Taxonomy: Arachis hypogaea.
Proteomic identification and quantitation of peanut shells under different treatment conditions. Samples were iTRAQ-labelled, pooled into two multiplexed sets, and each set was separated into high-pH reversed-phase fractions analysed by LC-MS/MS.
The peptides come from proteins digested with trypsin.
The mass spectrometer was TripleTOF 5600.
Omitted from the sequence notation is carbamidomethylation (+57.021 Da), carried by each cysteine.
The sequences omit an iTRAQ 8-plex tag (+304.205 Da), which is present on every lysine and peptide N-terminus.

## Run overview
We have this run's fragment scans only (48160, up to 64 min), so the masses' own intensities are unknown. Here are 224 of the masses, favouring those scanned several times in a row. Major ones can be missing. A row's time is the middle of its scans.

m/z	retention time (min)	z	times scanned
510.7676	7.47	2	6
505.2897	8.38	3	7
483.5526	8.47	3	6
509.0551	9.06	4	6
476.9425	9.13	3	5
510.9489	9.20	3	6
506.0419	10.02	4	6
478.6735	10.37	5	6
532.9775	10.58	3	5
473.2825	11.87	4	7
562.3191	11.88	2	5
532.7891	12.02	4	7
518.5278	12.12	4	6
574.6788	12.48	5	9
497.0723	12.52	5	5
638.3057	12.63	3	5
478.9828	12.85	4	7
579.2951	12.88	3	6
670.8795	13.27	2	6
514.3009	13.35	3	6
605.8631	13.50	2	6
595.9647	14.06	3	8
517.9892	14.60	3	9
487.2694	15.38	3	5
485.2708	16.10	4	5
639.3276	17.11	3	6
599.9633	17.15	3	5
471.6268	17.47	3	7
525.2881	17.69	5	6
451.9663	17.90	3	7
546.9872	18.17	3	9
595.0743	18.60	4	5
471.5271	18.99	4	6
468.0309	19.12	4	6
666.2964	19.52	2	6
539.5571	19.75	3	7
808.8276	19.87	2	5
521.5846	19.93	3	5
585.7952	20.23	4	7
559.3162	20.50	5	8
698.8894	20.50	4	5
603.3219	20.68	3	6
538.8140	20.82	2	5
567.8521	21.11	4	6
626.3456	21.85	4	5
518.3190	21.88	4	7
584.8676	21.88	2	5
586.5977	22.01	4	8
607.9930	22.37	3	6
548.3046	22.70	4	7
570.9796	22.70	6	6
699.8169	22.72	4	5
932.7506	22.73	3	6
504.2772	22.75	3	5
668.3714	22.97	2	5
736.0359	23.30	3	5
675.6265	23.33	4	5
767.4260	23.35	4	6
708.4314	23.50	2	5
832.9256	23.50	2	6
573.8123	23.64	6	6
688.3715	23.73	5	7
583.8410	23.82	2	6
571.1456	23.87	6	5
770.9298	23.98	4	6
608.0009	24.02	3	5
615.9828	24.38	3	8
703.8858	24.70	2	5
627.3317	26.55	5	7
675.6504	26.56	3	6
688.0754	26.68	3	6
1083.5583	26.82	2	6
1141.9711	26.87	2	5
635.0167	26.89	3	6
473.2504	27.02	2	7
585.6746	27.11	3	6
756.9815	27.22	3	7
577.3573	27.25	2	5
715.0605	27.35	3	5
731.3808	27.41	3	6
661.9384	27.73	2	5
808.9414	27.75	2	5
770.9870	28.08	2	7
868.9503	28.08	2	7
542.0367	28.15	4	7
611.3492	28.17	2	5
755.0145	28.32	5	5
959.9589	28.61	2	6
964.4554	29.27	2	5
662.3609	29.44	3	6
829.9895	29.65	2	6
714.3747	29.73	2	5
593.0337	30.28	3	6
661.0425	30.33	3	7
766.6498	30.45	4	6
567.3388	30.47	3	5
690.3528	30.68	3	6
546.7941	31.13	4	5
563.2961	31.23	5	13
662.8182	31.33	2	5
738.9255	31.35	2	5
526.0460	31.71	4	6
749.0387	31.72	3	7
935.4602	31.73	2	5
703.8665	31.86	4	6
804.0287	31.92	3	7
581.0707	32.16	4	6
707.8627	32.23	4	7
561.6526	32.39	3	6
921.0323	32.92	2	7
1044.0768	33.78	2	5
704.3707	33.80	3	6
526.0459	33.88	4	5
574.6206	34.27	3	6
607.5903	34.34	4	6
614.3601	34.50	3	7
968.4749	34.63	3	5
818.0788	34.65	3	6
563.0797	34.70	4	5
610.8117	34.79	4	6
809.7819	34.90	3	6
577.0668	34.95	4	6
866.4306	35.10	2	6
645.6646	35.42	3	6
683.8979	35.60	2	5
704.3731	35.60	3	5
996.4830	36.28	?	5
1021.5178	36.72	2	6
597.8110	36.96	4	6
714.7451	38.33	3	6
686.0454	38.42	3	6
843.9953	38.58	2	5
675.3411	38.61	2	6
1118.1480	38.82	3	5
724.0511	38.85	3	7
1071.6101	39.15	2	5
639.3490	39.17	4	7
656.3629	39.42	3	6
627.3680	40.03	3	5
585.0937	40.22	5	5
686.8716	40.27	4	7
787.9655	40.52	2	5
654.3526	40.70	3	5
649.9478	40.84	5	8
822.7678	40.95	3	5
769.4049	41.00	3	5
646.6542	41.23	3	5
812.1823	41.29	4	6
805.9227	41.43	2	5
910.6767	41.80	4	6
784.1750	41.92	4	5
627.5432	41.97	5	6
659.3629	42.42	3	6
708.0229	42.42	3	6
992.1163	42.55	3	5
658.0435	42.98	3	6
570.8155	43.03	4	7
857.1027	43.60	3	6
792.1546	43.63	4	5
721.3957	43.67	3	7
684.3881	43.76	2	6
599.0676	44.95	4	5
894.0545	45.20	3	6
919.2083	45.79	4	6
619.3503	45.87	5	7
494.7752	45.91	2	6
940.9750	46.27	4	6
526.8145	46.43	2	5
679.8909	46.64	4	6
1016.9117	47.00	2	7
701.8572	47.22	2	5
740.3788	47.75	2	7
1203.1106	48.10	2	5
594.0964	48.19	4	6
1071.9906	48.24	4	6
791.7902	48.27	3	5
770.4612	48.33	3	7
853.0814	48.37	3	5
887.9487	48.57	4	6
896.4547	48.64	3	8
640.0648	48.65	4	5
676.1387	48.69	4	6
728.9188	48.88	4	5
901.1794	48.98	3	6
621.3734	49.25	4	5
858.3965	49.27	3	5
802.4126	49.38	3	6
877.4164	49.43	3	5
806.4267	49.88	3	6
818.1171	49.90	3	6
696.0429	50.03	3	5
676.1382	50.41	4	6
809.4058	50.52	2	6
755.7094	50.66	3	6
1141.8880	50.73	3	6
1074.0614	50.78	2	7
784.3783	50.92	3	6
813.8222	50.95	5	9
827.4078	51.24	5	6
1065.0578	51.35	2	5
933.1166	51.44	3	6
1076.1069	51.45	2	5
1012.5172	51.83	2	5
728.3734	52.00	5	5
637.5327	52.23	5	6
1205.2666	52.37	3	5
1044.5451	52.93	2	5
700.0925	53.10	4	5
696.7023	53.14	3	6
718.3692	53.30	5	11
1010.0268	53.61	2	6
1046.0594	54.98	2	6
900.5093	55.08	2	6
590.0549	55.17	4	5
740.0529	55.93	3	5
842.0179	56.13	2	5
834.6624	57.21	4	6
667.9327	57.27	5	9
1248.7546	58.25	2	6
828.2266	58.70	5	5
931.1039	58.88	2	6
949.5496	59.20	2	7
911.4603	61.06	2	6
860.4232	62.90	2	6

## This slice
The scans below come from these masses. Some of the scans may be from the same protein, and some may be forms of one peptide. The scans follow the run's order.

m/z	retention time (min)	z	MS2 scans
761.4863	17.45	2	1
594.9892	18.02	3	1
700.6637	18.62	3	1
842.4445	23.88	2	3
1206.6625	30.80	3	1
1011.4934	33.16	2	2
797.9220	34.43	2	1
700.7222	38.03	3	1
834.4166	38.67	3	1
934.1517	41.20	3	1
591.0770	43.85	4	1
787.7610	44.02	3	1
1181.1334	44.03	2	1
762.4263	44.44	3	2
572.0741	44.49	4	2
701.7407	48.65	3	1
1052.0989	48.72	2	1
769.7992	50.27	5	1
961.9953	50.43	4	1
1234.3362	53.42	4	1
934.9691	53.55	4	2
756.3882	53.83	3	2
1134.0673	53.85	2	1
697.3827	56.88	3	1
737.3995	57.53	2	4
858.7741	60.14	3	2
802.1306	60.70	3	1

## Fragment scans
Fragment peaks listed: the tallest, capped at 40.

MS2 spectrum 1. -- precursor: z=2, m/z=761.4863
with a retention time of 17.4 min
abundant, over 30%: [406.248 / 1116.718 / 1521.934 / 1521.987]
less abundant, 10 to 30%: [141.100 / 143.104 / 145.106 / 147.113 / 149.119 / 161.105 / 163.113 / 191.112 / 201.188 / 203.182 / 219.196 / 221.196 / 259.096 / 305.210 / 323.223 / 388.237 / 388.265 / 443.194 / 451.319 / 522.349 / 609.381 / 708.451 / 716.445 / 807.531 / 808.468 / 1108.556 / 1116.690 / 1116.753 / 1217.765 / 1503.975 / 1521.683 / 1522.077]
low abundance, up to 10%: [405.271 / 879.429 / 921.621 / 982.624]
Likeliest peptide: TPVLVVSAK (prob. 0.99)
Source protein: AB hydrolase-1 domain-containing protein (Ahy_B01g056895, A0A445AZS7)
Assignments: {"305.210": "intact tag", "451.319": "y1", "522.349": "y2", "609.381": "y3", "708.451": "y4", "982.624": "b7-H2O", "1116.718": "y8"}

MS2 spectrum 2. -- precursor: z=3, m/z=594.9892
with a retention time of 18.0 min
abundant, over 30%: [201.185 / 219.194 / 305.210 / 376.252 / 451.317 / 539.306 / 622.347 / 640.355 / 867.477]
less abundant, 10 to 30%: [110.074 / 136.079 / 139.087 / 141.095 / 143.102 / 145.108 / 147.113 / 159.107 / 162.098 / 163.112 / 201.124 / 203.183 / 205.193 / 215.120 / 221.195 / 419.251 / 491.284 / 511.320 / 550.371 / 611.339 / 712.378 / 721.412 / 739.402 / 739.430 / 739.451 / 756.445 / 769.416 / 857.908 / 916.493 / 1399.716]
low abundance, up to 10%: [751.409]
Likeliest peptide: AYTVQFGTCK (prob. 0.99)
Source protein: Photosystem I reaction center subunit N, chloroplastic (Ahy_A10g048549, A0A445B5C5)
Assignments: {"201.124": "internal TV", "305.210": "intact tag", "376.252": "b1", "451.317": "y1", "511.320": "a2", "539.306": "b2", "611.339": "y2", "622.347": "b3-H2O", "640.355": "b3", "721.412": "b4-H2O", "739.430": "b4", "751.409": "y4-H2O", "769.416": "y4", "867.477": "b5", "916.493": "y5"}

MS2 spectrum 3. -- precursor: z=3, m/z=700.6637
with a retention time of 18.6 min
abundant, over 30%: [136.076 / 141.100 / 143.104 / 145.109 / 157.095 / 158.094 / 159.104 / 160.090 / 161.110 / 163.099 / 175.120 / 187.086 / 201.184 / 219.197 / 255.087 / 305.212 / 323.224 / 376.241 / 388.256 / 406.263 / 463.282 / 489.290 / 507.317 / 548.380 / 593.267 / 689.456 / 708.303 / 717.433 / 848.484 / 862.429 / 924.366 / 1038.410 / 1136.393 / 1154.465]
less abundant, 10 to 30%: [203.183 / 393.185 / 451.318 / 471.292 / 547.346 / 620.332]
Likeliest peptide: TTPLMVDNSEDAESMR (prob. 0.99)
Source protein: Uncharacterized protein (Ahy_A08g040019, A0A445BY01)
Assignments: {"158.094": "y1-NH3", "175.120": "y1", "305.212": "intact tag", "393.185": "y3", "406.263": "b1", "489.290": "b2-H2O", "507.317": "b2", "593.267": "y5", "708.303": "y6", "717.433": "b4", "848.484": "b5", "924.366": "y8", "1038.410": "y9", "1136.393": "y10-NH3"}

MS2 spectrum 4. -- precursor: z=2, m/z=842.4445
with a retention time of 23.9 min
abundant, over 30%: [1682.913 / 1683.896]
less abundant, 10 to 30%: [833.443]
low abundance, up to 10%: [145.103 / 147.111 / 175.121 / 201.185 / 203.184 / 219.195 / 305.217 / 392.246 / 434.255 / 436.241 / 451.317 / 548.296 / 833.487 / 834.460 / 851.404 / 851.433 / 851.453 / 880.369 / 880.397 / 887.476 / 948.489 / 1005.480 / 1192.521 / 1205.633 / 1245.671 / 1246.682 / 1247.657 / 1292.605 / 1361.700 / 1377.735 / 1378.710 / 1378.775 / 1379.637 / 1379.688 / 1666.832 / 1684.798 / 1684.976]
Likeliest peptide: SSSIGN[+0.9840]GVQFLNR (prob. 0.50)
Source protein: Sucrose synthase (Ahy_B06g080596, A0A444YIE4), if the peptide is right
Assignments: {"175.121": "y1", "392.246": "b1", "548.296": "b3-H2O", "833.443": "precursor-H2O(2+)", "851.433": "b6", "948.489": "y8", "1205.633": "y11", "1377.735": "b11-H2O", "1378.710": "b11-NH3", "1683.896": "precursor"}

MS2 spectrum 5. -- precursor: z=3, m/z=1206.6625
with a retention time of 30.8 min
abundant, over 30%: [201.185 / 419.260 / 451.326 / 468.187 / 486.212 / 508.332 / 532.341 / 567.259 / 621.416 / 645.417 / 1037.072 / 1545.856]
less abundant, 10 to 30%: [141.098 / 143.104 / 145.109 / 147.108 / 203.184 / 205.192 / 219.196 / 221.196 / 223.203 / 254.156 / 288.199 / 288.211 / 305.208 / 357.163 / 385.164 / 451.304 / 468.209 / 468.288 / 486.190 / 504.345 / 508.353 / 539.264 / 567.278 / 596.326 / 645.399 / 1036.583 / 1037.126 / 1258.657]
Likeliest peptide: unidentified

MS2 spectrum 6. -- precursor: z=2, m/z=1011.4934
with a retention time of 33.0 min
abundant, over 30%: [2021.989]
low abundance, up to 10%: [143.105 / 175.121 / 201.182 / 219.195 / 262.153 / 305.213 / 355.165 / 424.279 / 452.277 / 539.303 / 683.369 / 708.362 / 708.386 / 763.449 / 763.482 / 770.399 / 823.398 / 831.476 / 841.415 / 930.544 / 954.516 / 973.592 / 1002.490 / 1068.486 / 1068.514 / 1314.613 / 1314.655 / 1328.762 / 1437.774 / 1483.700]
Likeliest peptide: FSGSSAISSADLFGESR (prob. 0.99)
Source protein: Arf-GAP domain-containing protein (Ahy_A01g004093, A0A445EVC7)
Assignments: {"175.121": "y1", "262.153": "y2", "305.213": "intact tag", "424.279": "a1", "452.277": "b1", "539.303": "b2", "683.369": "b4", "708.362": "y6", "770.399": "b5", "823.398": "y7", "954.516": "b7", "1002.490": "precursor-H2O(2+)", "1068.486": "y10", "1314.655": "b11", "1483.700": "y15"}

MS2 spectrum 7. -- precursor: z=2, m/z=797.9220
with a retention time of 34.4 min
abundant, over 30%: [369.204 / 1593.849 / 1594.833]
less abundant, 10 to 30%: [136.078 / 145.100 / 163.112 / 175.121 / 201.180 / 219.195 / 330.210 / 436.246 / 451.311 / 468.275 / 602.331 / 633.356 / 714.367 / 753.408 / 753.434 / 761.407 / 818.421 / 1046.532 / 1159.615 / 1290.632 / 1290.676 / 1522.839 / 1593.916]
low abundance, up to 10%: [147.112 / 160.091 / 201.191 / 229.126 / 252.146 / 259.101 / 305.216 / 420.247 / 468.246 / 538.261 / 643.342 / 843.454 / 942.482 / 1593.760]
Likeliest peptide: MILDSEWVAAR (prob. 0.90)
Source protein: Mannosylglycoprotein endo-beta-mannosidase (Ahy_A09g044638, A0A445BKP9)
Assignments: {"175.121": "y1", "229.126": "y2-NH3", "305.216": "intact tag", "436.246": "b1", "602.331": "y5", "714.367": "y6-NH3", "818.421": "y7", "1046.532": "y9", "1159.615": "y10"}

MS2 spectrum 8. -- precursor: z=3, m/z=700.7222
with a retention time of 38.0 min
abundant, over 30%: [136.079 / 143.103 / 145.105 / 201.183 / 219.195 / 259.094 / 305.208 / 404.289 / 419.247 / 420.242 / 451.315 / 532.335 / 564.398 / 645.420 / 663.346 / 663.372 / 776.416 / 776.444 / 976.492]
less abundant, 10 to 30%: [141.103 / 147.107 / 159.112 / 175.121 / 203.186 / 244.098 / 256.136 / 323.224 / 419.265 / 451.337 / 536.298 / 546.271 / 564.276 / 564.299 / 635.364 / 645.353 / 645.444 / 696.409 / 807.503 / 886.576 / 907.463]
Likeliest peptide: DGSVLMSVSLDQLK (prob. 0.99)
Source protein: 4-hydroxy-3-methylbut-2-en-1-yl diphosphate synthase (ferredoxin), chloroplastic (Ahy_B03g068506, A0A445AAB1)
Assignments: {"420.242": "b1", "451.315": "y1", "536.298": "a3", "564.299": "b3", "564.398": "y2", "645.353": "b4-H2O", "663.372": "b4", "776.444": "b5", "807.503": "y4", "976.492": "b7-H2O"}

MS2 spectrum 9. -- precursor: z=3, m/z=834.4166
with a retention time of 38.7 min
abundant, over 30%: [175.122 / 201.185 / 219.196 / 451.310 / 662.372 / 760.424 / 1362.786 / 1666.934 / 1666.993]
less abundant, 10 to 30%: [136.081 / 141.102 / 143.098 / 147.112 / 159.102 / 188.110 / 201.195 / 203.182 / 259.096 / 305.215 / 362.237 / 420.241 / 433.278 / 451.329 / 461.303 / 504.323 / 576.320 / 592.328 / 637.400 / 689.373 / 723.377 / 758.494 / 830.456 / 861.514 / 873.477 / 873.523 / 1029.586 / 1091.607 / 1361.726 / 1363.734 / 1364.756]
Likeliest peptide: unknown

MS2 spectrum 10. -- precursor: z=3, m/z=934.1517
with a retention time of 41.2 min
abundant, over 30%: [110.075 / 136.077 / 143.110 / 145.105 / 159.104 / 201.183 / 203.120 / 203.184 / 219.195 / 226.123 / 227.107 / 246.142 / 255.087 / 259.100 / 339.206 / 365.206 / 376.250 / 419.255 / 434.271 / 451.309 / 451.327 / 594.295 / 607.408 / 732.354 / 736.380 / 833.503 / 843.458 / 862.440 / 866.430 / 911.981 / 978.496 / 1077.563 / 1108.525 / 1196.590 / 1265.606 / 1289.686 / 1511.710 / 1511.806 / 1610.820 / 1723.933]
Likeliest peptide: EKEEEEEVLVIEGIEFDR (prob. 0.60)
Source protein: Tyrosinase copper-binding domain-containing protein (Ahy_B10g101019, A0A444WYK0), if the peptide is right
Assignments: {"911.981": "b10(2+)", "978.496": "y8", "1077.563": "y9", "1289.686": "y11", "1610.820": "b8", "1723.933": "b9"}

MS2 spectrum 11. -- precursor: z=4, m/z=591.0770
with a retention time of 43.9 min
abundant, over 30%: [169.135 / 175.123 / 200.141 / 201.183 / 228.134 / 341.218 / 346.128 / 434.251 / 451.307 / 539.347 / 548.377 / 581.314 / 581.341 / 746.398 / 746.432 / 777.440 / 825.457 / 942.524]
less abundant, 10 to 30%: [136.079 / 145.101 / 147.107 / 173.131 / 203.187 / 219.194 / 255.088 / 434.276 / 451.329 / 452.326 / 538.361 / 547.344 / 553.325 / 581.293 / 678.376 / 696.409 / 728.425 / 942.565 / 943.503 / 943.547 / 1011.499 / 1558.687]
Likeliest peptide: EFPVTEDALLPVGTSLNVR (prob. 0.90)
Source protein: Large ribosomal subunit protein uL3m (Ahy_A07g031051, A0A445C2R6)
Assignments: {"434.251": "b1", "553.325": "a2", "581.314": "b2", "678.376": "b3", "746.398": "y7", "777.440": "b4", "942.524": "y9"}

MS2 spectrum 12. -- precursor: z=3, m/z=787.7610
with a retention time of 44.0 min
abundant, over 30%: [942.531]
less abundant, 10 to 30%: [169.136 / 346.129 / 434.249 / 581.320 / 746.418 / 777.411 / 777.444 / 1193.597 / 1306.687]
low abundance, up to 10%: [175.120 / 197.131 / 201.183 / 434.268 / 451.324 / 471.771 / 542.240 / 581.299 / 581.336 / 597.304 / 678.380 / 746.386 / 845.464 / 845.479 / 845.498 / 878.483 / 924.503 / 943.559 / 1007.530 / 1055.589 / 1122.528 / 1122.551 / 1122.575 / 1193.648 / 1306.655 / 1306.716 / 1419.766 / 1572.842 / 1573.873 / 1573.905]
Same neutral mass as scan 11, at another charge and at about the same time. Recurring here: scan 11's b1, b2, b3, b4 and y9.
Likeliest peptide: EFPVTEDALLPVGTSLNVR (prob. 0.99)
Source protein: Large ribosomal subunit protein uL3m (Ahy_A07g031051, A0A445C2R6)
Assignments: {"175.120": "y1", "434.249": "b1", "471.771": "y9(2+)", "581.320": "b2", "678.380": "b3", "746.418": "y7", "777.444": "b4", "845.479": "y8", "878.483": "b5", "942.531": "y9", "1007.530": "b6", "1122.551": "b7", "1193.597": "b8", "1306.687": "b9", "1419.766": "b10"}

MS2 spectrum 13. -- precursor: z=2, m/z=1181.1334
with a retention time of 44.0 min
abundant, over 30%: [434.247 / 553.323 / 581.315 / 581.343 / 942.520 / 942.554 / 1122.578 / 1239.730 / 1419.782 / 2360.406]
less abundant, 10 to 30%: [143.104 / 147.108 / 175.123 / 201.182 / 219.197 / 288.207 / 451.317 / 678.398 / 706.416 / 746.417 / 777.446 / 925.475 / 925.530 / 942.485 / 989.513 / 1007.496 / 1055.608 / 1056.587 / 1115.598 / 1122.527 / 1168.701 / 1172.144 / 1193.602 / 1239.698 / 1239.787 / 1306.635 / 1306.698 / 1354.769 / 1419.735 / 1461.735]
The same neutral mass as scan 12, at another charge and at about the same time. Recurring here: that scan's b1, b2, b4, b8, b9, b10, y7 and y9.
Likeliest peptide: EFPVTEDALLPVGTSLNVR (prob. 0.99)
Source protein: Large ribosomal subunit protein uL3m (Ahy_A07g031051, A0A445C2R6)
Assignments: {"434.247": "b1", "553.323": "a2", "581.315": "b2", "746.417": "y7", "777.446": "b4", "942.520": "y9", "989.513": "b6-H2O", "1055.608": "y10", "1122.578": "b7", "1168.701": "y11", "1172.144": "precursor-H2O(2+)", "1193.602": "b8", "1239.730": "y12", "1306.698": "b9", "1354.769": "y13", "1419.782": "b10"}

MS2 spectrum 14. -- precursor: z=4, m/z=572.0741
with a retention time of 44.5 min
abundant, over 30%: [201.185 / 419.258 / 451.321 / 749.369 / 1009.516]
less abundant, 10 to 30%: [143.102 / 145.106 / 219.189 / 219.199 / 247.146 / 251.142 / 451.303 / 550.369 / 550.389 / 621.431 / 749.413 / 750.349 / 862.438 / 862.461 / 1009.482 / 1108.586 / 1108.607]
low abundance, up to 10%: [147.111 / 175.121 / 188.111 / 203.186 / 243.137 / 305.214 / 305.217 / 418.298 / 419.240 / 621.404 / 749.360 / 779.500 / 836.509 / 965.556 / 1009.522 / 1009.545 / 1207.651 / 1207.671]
Likeliest peptide: NTNDIFVVLESGAAVK (prob. 0.99)
Source protein: Isomerase (Ahy_B06g079995, A0A444YGX7)
Assignments: {"243.137": "internal LE", "247.146": "internal FV", "305.214": "intact tag", "419.258": "b1", "451.321": "y1", "550.389": "y2", "621.431": "y3", "749.369": "b4", "836.509": "y6", "862.461": "b5", "965.556": "y7", "1009.522": "b6", "1108.586": "b7", "1207.671": "b8"}

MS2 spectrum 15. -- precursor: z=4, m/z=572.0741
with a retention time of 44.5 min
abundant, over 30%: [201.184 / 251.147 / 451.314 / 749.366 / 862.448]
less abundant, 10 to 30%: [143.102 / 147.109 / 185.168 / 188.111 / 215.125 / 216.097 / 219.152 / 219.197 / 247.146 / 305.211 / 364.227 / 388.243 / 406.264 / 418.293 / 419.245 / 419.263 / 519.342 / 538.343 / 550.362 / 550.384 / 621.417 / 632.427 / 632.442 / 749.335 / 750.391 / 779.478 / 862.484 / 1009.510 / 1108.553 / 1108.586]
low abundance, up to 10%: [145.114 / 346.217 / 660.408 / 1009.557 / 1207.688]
The same precursor as scan 14 and at about the same time. Shared peaks include scan 14's b4, b5, b6, b7, y1, y2 and y3.
Likeliest peptide: NTNDIFVVLESGAAVK (prob. 0.99)
Source protein: Isomerase (Ahy_B06g079995, A0A444YGX7)
Assignments: {"216.097": "internal SGA", "305.211": "intact tag", "451.314": "y1", "550.384": "y2", "621.417": "y3", "749.366": "b4", "862.448": "b5", "1009.510": "b6", "1108.586": "b7"}

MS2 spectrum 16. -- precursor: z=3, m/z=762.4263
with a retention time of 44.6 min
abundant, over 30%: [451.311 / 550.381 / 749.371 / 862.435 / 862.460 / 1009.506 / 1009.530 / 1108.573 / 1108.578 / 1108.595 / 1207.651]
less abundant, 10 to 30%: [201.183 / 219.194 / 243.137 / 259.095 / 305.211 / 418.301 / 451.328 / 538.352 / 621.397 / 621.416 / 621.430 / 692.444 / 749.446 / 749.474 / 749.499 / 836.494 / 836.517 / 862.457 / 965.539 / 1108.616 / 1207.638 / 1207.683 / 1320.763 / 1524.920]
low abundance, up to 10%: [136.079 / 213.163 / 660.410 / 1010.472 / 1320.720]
Same neutral mass as scan 14, at another charge and at about the same time. Recurring here: scan 14's b6, b7, b8, y1, y2, y3, y6 and y7.
Likeliest peptide: NTNDIFVVLESGAAVK (prob. 0.99)
Source protein: Isomerase (Ahy_B06g079995, A0A444YGX7)
Assignments: {"305.211": "intact tag", "451.311": "y1", "550.381": "y2", "621.430": "y3", "749.371": "b4", "749.474": "y5", "836.517": "y6", "862.457": "b5", "965.539": "y7", "1009.530": "b6", "1108.595": "b7", "1207.651": "b8", "1320.763": "b9"}

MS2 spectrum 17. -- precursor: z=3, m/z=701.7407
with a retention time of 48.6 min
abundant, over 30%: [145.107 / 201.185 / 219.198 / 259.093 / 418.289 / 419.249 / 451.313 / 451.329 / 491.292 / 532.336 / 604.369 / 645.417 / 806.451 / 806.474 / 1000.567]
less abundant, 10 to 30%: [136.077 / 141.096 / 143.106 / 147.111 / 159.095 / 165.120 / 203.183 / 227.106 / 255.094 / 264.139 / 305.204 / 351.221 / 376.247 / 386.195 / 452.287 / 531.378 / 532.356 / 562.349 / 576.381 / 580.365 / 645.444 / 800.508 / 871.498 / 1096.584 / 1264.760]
Likeliest peptide: WLPVAELALPEEK (prob. 0.99)
Source protein: Protein SEH1 (Ahy_A05g024699, A0A445D6T4)
Assignments: {"451.313": "y1", "491.292": "b1", "562.349": "y2-H2O", "576.381": "a2", "580.365": "y2", "604.369": "b2", "800.508": "b4", "806.451": "y4", "1000.567": "b6"}

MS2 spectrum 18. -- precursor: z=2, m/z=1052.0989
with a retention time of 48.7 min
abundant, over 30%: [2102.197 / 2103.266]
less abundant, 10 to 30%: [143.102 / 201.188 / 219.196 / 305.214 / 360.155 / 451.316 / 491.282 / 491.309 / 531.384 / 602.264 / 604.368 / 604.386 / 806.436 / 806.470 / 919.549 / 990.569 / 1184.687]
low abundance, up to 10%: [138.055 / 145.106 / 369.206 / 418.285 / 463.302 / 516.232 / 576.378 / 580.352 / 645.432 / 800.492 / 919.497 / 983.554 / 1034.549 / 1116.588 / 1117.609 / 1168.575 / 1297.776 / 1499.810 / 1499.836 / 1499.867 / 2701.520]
The same neutral mass as scan 17, in a different charge state and at about the same time. Shared peaks include that scan's b1, b2, b4, y1 and y2.
Likeliest peptide: WLPVAELALPEEK (prob. 0.99)
Source protein: Protein SEH1 (Ahy_A05g024699, A0A445D6T4)
Assignments: {"305.214": "intact tag", "451.316": "y1", "463.302": "a1", "491.282": "b1", "576.378": "a2", "580.352": "y2", "604.368": "b2", "800.492": "b4", "806.470": "y4", "919.549": "y5", "990.569": "y6", "1184.687": "b8", "1297.776": "b9", "1499.867": "y11"}

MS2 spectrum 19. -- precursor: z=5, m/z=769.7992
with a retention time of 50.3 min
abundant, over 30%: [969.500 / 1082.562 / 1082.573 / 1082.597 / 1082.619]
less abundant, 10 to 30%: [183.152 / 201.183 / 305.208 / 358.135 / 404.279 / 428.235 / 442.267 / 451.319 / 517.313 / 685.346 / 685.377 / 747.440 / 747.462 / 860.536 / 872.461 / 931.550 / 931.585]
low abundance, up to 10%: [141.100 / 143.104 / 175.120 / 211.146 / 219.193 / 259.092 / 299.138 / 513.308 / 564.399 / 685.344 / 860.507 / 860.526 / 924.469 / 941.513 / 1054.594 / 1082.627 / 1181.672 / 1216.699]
Likeliest peptide: HAGDLGNIVANADGVAEATIVDNQIPLSGPNSVVGR (prob. 0.90)
Source protein: Superoxide dismutase [Cu-Zn] (Ahy_A03g016970, A0A445E4U2)
Assignments: {"175.120": "y1", "299.138": "internal PNS", "358.135": "internal DNQ", "428.235": "b6(2+)", "442.267": "b1", "513.308": "b2", "517.313": "y5", "685.346": "b4", "872.461": "y9", "941.513": "a7", "969.500": "b7", "1054.594": "a8", "1082.597": "b8", "1181.672": "b9"}

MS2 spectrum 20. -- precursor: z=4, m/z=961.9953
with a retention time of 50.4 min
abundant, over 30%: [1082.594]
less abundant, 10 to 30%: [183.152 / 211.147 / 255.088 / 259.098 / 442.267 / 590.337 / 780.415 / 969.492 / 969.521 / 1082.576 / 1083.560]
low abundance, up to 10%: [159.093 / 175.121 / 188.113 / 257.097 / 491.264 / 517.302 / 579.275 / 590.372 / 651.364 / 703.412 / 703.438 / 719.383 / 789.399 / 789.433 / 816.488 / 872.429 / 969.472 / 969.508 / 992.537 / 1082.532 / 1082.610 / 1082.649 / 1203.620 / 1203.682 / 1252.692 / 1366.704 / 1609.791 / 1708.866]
The same neutral mass as scan 19, in a different charge state and at about the same time. Shared peaks include scan 19's b1, b7, b8, y1 and y5.
Likeliest peptide: HAGDLGNIVANADGVAEATIVDNQIPLSGPNSVVGR (prob. 0.60)
Source protein: Superoxide dismutase [Cu-Zn] (Ahy_A03g016970, A0A445E4U2), if the peptide is right
Assignments: {"175.121": "y1", "442.267": "b1", "517.302": "y5", "719.383": "b12(2+)", "780.415": "b5-H2O", "969.508": "b7", "1082.594": "b8", "1252.692": "b10", "1366.704": "b11", "1609.791": "b14", "1708.866": "b15"}

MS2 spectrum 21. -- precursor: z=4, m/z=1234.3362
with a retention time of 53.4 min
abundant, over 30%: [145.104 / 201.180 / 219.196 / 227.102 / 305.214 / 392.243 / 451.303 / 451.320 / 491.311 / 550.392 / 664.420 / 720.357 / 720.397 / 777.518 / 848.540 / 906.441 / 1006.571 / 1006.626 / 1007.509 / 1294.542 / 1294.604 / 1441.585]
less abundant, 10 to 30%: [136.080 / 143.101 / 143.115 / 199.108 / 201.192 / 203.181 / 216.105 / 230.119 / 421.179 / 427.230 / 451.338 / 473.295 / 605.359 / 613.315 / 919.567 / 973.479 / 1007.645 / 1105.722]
Likeliest peptide: SVNN[+0.9840]GETDDGFYMEFGFPADHPVELNSPEISQVSAALNVK (prob. 0.90)
Source protein: Isomerase (Ahy_B06g079995, A0A444YGX7)
Assignments: {"199.108": "internal PE-CO", "227.102": "internal PE", "305.214": "intact tag", "392.243": "b1", "451.320": "y1", "473.295": "b2-H2O", "491.311": "b2", "550.392": "y2", "605.359": "b3", "664.420": "y3", "720.397": "b4", "777.518": "y4", "848.540": "y5", "906.441": "b6", "1006.626": "y7", "1007.509": "b7"}

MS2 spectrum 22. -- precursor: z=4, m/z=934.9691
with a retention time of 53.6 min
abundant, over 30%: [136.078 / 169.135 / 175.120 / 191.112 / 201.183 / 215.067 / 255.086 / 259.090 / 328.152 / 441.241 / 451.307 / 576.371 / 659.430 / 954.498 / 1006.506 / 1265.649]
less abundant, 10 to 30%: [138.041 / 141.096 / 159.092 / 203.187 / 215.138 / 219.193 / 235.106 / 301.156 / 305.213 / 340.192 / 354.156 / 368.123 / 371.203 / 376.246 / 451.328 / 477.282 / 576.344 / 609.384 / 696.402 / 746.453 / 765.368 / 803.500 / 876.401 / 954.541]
Likeliest peptide: TAVAVGVDGIFM[+15.9949]EVHDDPLNAPVDGPTQWPLR (prob. 0.55)
Source protein: 3-deoxy-8-phosphooctulonate synthase (Ahy_A04g017877, A0A445DCB5), if the peptide is right
Assignments: {"159.092": "immonium W", "175.120": "y1", "305.213": "intact tag", "576.371": "b3", "803.500": "b6", "1265.649": "y11"}

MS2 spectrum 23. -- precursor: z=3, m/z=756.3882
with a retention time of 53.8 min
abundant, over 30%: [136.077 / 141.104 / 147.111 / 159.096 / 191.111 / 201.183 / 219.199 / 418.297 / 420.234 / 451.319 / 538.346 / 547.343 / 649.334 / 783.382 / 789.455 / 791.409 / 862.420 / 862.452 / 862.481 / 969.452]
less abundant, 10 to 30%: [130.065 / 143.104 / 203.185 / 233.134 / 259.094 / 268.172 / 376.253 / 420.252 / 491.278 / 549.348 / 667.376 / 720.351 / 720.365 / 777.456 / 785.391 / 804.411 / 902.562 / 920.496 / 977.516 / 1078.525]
Likeliest peptide: TQDAAAWLEYFESK (prob. 0.90)
Source protein: Clu domain-containing protein (Ahy_A03g013134, A0A445DUR7)
Assignments: {"136.077": "immonium Y", "451.319": "y1", "538.346": "y2", "649.334": "b3", "667.376": "y3", "720.365": "b4", "791.409": "b5", "862.452": "b6", "977.516": "y5"}

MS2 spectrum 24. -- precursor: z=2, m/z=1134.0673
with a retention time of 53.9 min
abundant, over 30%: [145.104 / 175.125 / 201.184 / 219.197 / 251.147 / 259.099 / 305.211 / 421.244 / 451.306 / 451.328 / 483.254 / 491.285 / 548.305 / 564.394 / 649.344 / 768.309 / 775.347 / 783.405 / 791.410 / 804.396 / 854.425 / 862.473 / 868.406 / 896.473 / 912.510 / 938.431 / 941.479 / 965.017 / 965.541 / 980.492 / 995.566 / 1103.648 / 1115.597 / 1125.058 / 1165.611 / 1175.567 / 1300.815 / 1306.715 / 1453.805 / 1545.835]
Likeliest peptide: TQDAAAWLEYFESK (prob. 0.50); alternatively SSSSNSSTSPTWM[+15.9949]KR (prob. 0.15)
Source protein: Clu domain-containing protein (Ahy_A03g013134, A0A445DUR7), if the peptide is right
Assignments under the best match: {"305.211": "intact tag", "649.344": "b3", "791.410": "b5", "862.473": "b6"}

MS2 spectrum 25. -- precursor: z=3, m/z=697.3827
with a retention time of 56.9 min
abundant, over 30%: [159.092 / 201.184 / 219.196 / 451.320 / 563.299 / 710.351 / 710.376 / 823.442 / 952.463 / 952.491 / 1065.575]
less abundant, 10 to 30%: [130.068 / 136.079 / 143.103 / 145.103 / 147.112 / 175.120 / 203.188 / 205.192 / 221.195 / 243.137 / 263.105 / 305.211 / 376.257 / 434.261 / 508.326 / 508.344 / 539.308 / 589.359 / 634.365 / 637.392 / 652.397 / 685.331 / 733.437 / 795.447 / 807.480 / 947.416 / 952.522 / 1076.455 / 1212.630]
Likeliest peptide: EEFLELFAGLEGK (prob. 0.99)
Source protein: AB hydrolase-1 domain-containing protein (Ahy_B01g056895, A0A445AZS7)
Assignments: {"243.137": "internal LE", "305.211": "intact tag", "434.261": "b1", "451.320": "y1", "508.344": "y2", "563.299": "b2", "634.365": "y9(2+)", "637.392": "y3", "710.376": "b3", "733.437": "y4-NH3", "807.480": "y5", "823.442": "b4", "952.491": "b5", "1065.575": "b6", "1212.630": "b7"}

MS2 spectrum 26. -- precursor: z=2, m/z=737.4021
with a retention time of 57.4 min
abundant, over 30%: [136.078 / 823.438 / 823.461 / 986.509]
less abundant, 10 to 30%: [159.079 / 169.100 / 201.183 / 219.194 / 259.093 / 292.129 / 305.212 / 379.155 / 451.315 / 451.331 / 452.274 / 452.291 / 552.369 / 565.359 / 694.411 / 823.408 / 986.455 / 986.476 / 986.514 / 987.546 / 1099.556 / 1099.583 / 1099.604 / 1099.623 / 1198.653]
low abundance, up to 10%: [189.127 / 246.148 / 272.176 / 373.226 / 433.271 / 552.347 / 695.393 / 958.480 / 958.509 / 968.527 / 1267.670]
Likeliest peptide: FLEEYIVSAV (prob. 0.99)
Source protein: AB hydrolase-1 domain-containing protein (Ahy_B01g056895, A0A445AZS7)
Assignments: {"136.078": "immonium Y", "189.127": "y2", "305.212": "intact tag", "452.274": "b1", "565.359": "b2", "694.411": "b3", "823.461": "b4", "986.514": "b5", "1099.604": "b6", "1198.653": "b7", "1267.670": "b8-H2O"}

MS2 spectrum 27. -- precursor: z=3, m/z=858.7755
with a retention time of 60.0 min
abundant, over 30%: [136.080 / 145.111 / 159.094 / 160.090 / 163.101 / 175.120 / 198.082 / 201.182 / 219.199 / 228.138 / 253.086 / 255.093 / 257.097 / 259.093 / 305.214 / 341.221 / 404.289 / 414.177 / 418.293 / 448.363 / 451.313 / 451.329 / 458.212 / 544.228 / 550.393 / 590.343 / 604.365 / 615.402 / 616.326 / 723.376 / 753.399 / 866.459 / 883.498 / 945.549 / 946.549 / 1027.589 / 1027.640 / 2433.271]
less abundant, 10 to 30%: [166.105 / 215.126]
Likeliest peptide: LSWTHHVDGVQDSLDEK (prob. 0.30); alternatively LADCAIGFGKDAMGGRNGR (prob. 0.25)
Source protein: AAA+ ATPase domain-containing protein (Ahy_A07g036059, A0A445CF51), if the peptide is right
Assignments under the best match: {"159.094": "immonium W", "305.214": "intact tag", "418.293": "b1", "451.313": "y1"}

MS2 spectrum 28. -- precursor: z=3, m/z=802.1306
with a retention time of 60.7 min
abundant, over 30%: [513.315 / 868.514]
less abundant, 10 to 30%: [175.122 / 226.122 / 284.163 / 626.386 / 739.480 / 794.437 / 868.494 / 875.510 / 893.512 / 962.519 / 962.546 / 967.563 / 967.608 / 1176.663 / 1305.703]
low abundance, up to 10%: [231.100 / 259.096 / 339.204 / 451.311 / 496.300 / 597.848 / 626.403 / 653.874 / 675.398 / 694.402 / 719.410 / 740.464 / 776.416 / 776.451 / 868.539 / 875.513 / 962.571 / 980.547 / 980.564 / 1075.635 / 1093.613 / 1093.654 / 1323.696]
Likeliest peptide: STLSTVSLTELVELLPQLR via the M+1 peak (prob. 0.90)
Source protein: EF-hand domain-containing protein (Ahy_A09g041503, A0A445BD01)
Assignments: {"175.122": "y1", "226.122": "internal PQ", "231.100": "internal TE", "339.204": "internal LPQ", "496.300": "y4-NH3", "513.315": "y4", "626.403": "y5", "675.398": "b4-H2O", "739.480": "y6", "776.451": "b5-H2O", "868.514": "y7", "875.513": "b6-H2O", "893.512": "b6", "962.546": "b7-H2O", "967.608": "y8", "980.564": "b7", "1075.635": "b8-H2O", "1093.654": "b8", "1176.663": "b9-H2O", "1305.703": "b10-H2O"}

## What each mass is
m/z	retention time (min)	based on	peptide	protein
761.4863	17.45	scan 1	TPVLVVSAK	AB hydrolase-1 domain-containing protein (A0A445AZS7)
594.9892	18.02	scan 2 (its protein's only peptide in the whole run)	AYTVQFGTCK	Photosystem I reaction center subunit N, chloroplastic (A0A445B5C5) (rests on one peptide)
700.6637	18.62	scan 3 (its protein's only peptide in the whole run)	TTPLMVDNSEDAESMR	Uncharacterized protein (A0A445BY01) (rests on one peptide)
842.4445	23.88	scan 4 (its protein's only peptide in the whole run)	SSSIGN[+0.9840]GVQFLNR (uncertain)	Sucrose synthase (A0A444YIE4), if the peptide is right (rests on one peptide)
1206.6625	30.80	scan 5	unknown	-
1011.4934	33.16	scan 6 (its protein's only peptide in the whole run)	FSGSSAISSADLFGESR	Arf-GAP domain-containing protein (A0A445EVC7) (rests on one peptide)
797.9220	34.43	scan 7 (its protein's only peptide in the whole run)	MILDSEWVAAR	Mannosylglycoprotein endo-beta-mannosidase (A0A445BKP9) (rests on one peptide)
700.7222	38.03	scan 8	DGSVLMSVSLDQLK	4-hydroxy-3-methylbut-2-en-1-yl diphosphate synthase (ferredoxin), chloroplastic (A0A445AAB1)
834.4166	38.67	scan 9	unknown	-
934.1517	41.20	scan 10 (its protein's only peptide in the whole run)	EKEEEEEVLVIEGIEFDR (uncertain)	Tyrosinase copper-binding domain-containing protein (A0A444WYK0), if the peptide is right (rests on one peptide)
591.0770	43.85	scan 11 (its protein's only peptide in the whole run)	EFPVTEDALLPVGTSLNVR	Large ribosomal subunit protein uL3m (A0A445C2R6) (rests on one peptide)
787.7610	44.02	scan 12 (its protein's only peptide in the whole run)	EFPVTEDALLPVGTSLNVR	Large ribosomal subunit protein uL3m (A0A445C2R6) (rests on one peptide)
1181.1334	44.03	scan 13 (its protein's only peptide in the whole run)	EFPVTEDALLPVGTSLNVR	Large ribosomal subunit protein uL3m (A0A445C2R6) (rests on one peptide)
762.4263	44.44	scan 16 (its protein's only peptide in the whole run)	NTNDIFVVLESGAAVK	Isomerase (A0A444YGX7) (rests on one peptide)
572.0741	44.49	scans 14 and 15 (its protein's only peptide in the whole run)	NTNDIFVVLESGAAVK	Isomerase (A0A444YGX7) (rests on one peptide)
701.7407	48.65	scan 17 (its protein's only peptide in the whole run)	WLPVAELALPEEK	Protein SEH1 (A0A445D6T4) (rests on one peptide)
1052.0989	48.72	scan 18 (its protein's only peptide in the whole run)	WLPVAELALPEEK	Protein SEH1 (A0A445D6T4) (rests on one peptide)
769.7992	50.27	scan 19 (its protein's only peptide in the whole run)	HAGDLGNIVANADGVAEATIVDNQIPLSGPNSVVGR	Superoxide dismutase [Cu-Zn] (A0A445E4U2) (rests on one peptide)
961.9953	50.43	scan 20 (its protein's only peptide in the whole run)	HAGDLGNIVANADGVAEATIVDNQIPLSGPNSVVGR (uncertain)	Superoxide dismutase [Cu-Zn] (A0A445E4U2), if the peptide is right (rests on one peptide)
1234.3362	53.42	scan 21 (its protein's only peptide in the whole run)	SVNN[+0.9840]GETDDGFYMEFGFPADHPVELNSPEISQVSAALNVK	Isomerase (A0A444YGX7) (rests on one peptide)
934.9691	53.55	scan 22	TAVAVGVDGIFM[+15.9949]EVHDDPLNAPVDGPTQWPLR (uncertain)	3-deoxy-8-phosphooctulonate synthase (A0A445DCB5), if the peptide is right
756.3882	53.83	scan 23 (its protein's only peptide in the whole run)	TQDAAAWLEYFESK	Clu domain-containing protein (A0A445DUR7) (rests on one peptide)
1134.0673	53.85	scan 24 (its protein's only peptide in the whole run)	TQDAAAWLEYFESK (only a guess)	Clu domain-containing protein (A0A445DUR7), if the peptide is right (rests on one peptide)
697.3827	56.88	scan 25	EEFLELFAGLEGK	AB hydrolase-1 domain-containing protein (A0A445AZS7)
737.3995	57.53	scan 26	FLEEYIVSAV	AB hydrolase-1 domain-containing protein (A0A445AZS7)
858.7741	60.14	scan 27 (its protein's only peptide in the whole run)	LSWTHHVDGVQDSLDEK (only a guess)	AAA+ ATPase domain-containing protein (A0A445CF51), if the peptide is right (rests on one peptide)
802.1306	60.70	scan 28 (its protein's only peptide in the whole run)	STLSTVSLTELVELLPQLR via the M+1 peak	EF-hand domain-containing protein (A0A445BD01) (rests on one peptide)

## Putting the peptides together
- Scans 1, 25 and 26: 3 peptides of AB hydrolase-1 domain-containing protein (Ahy_B01g056895, A0A445AZS7). These scans cover residues 293-314 and 360-369 of its 369 residues.
- Scans 14, 15, 16 and 21: 2 peptides of Isomerase (Ahy_B06g079995, A0A444YGX7). These scans cover residues 191-230 and 242-257 of its 364 residues.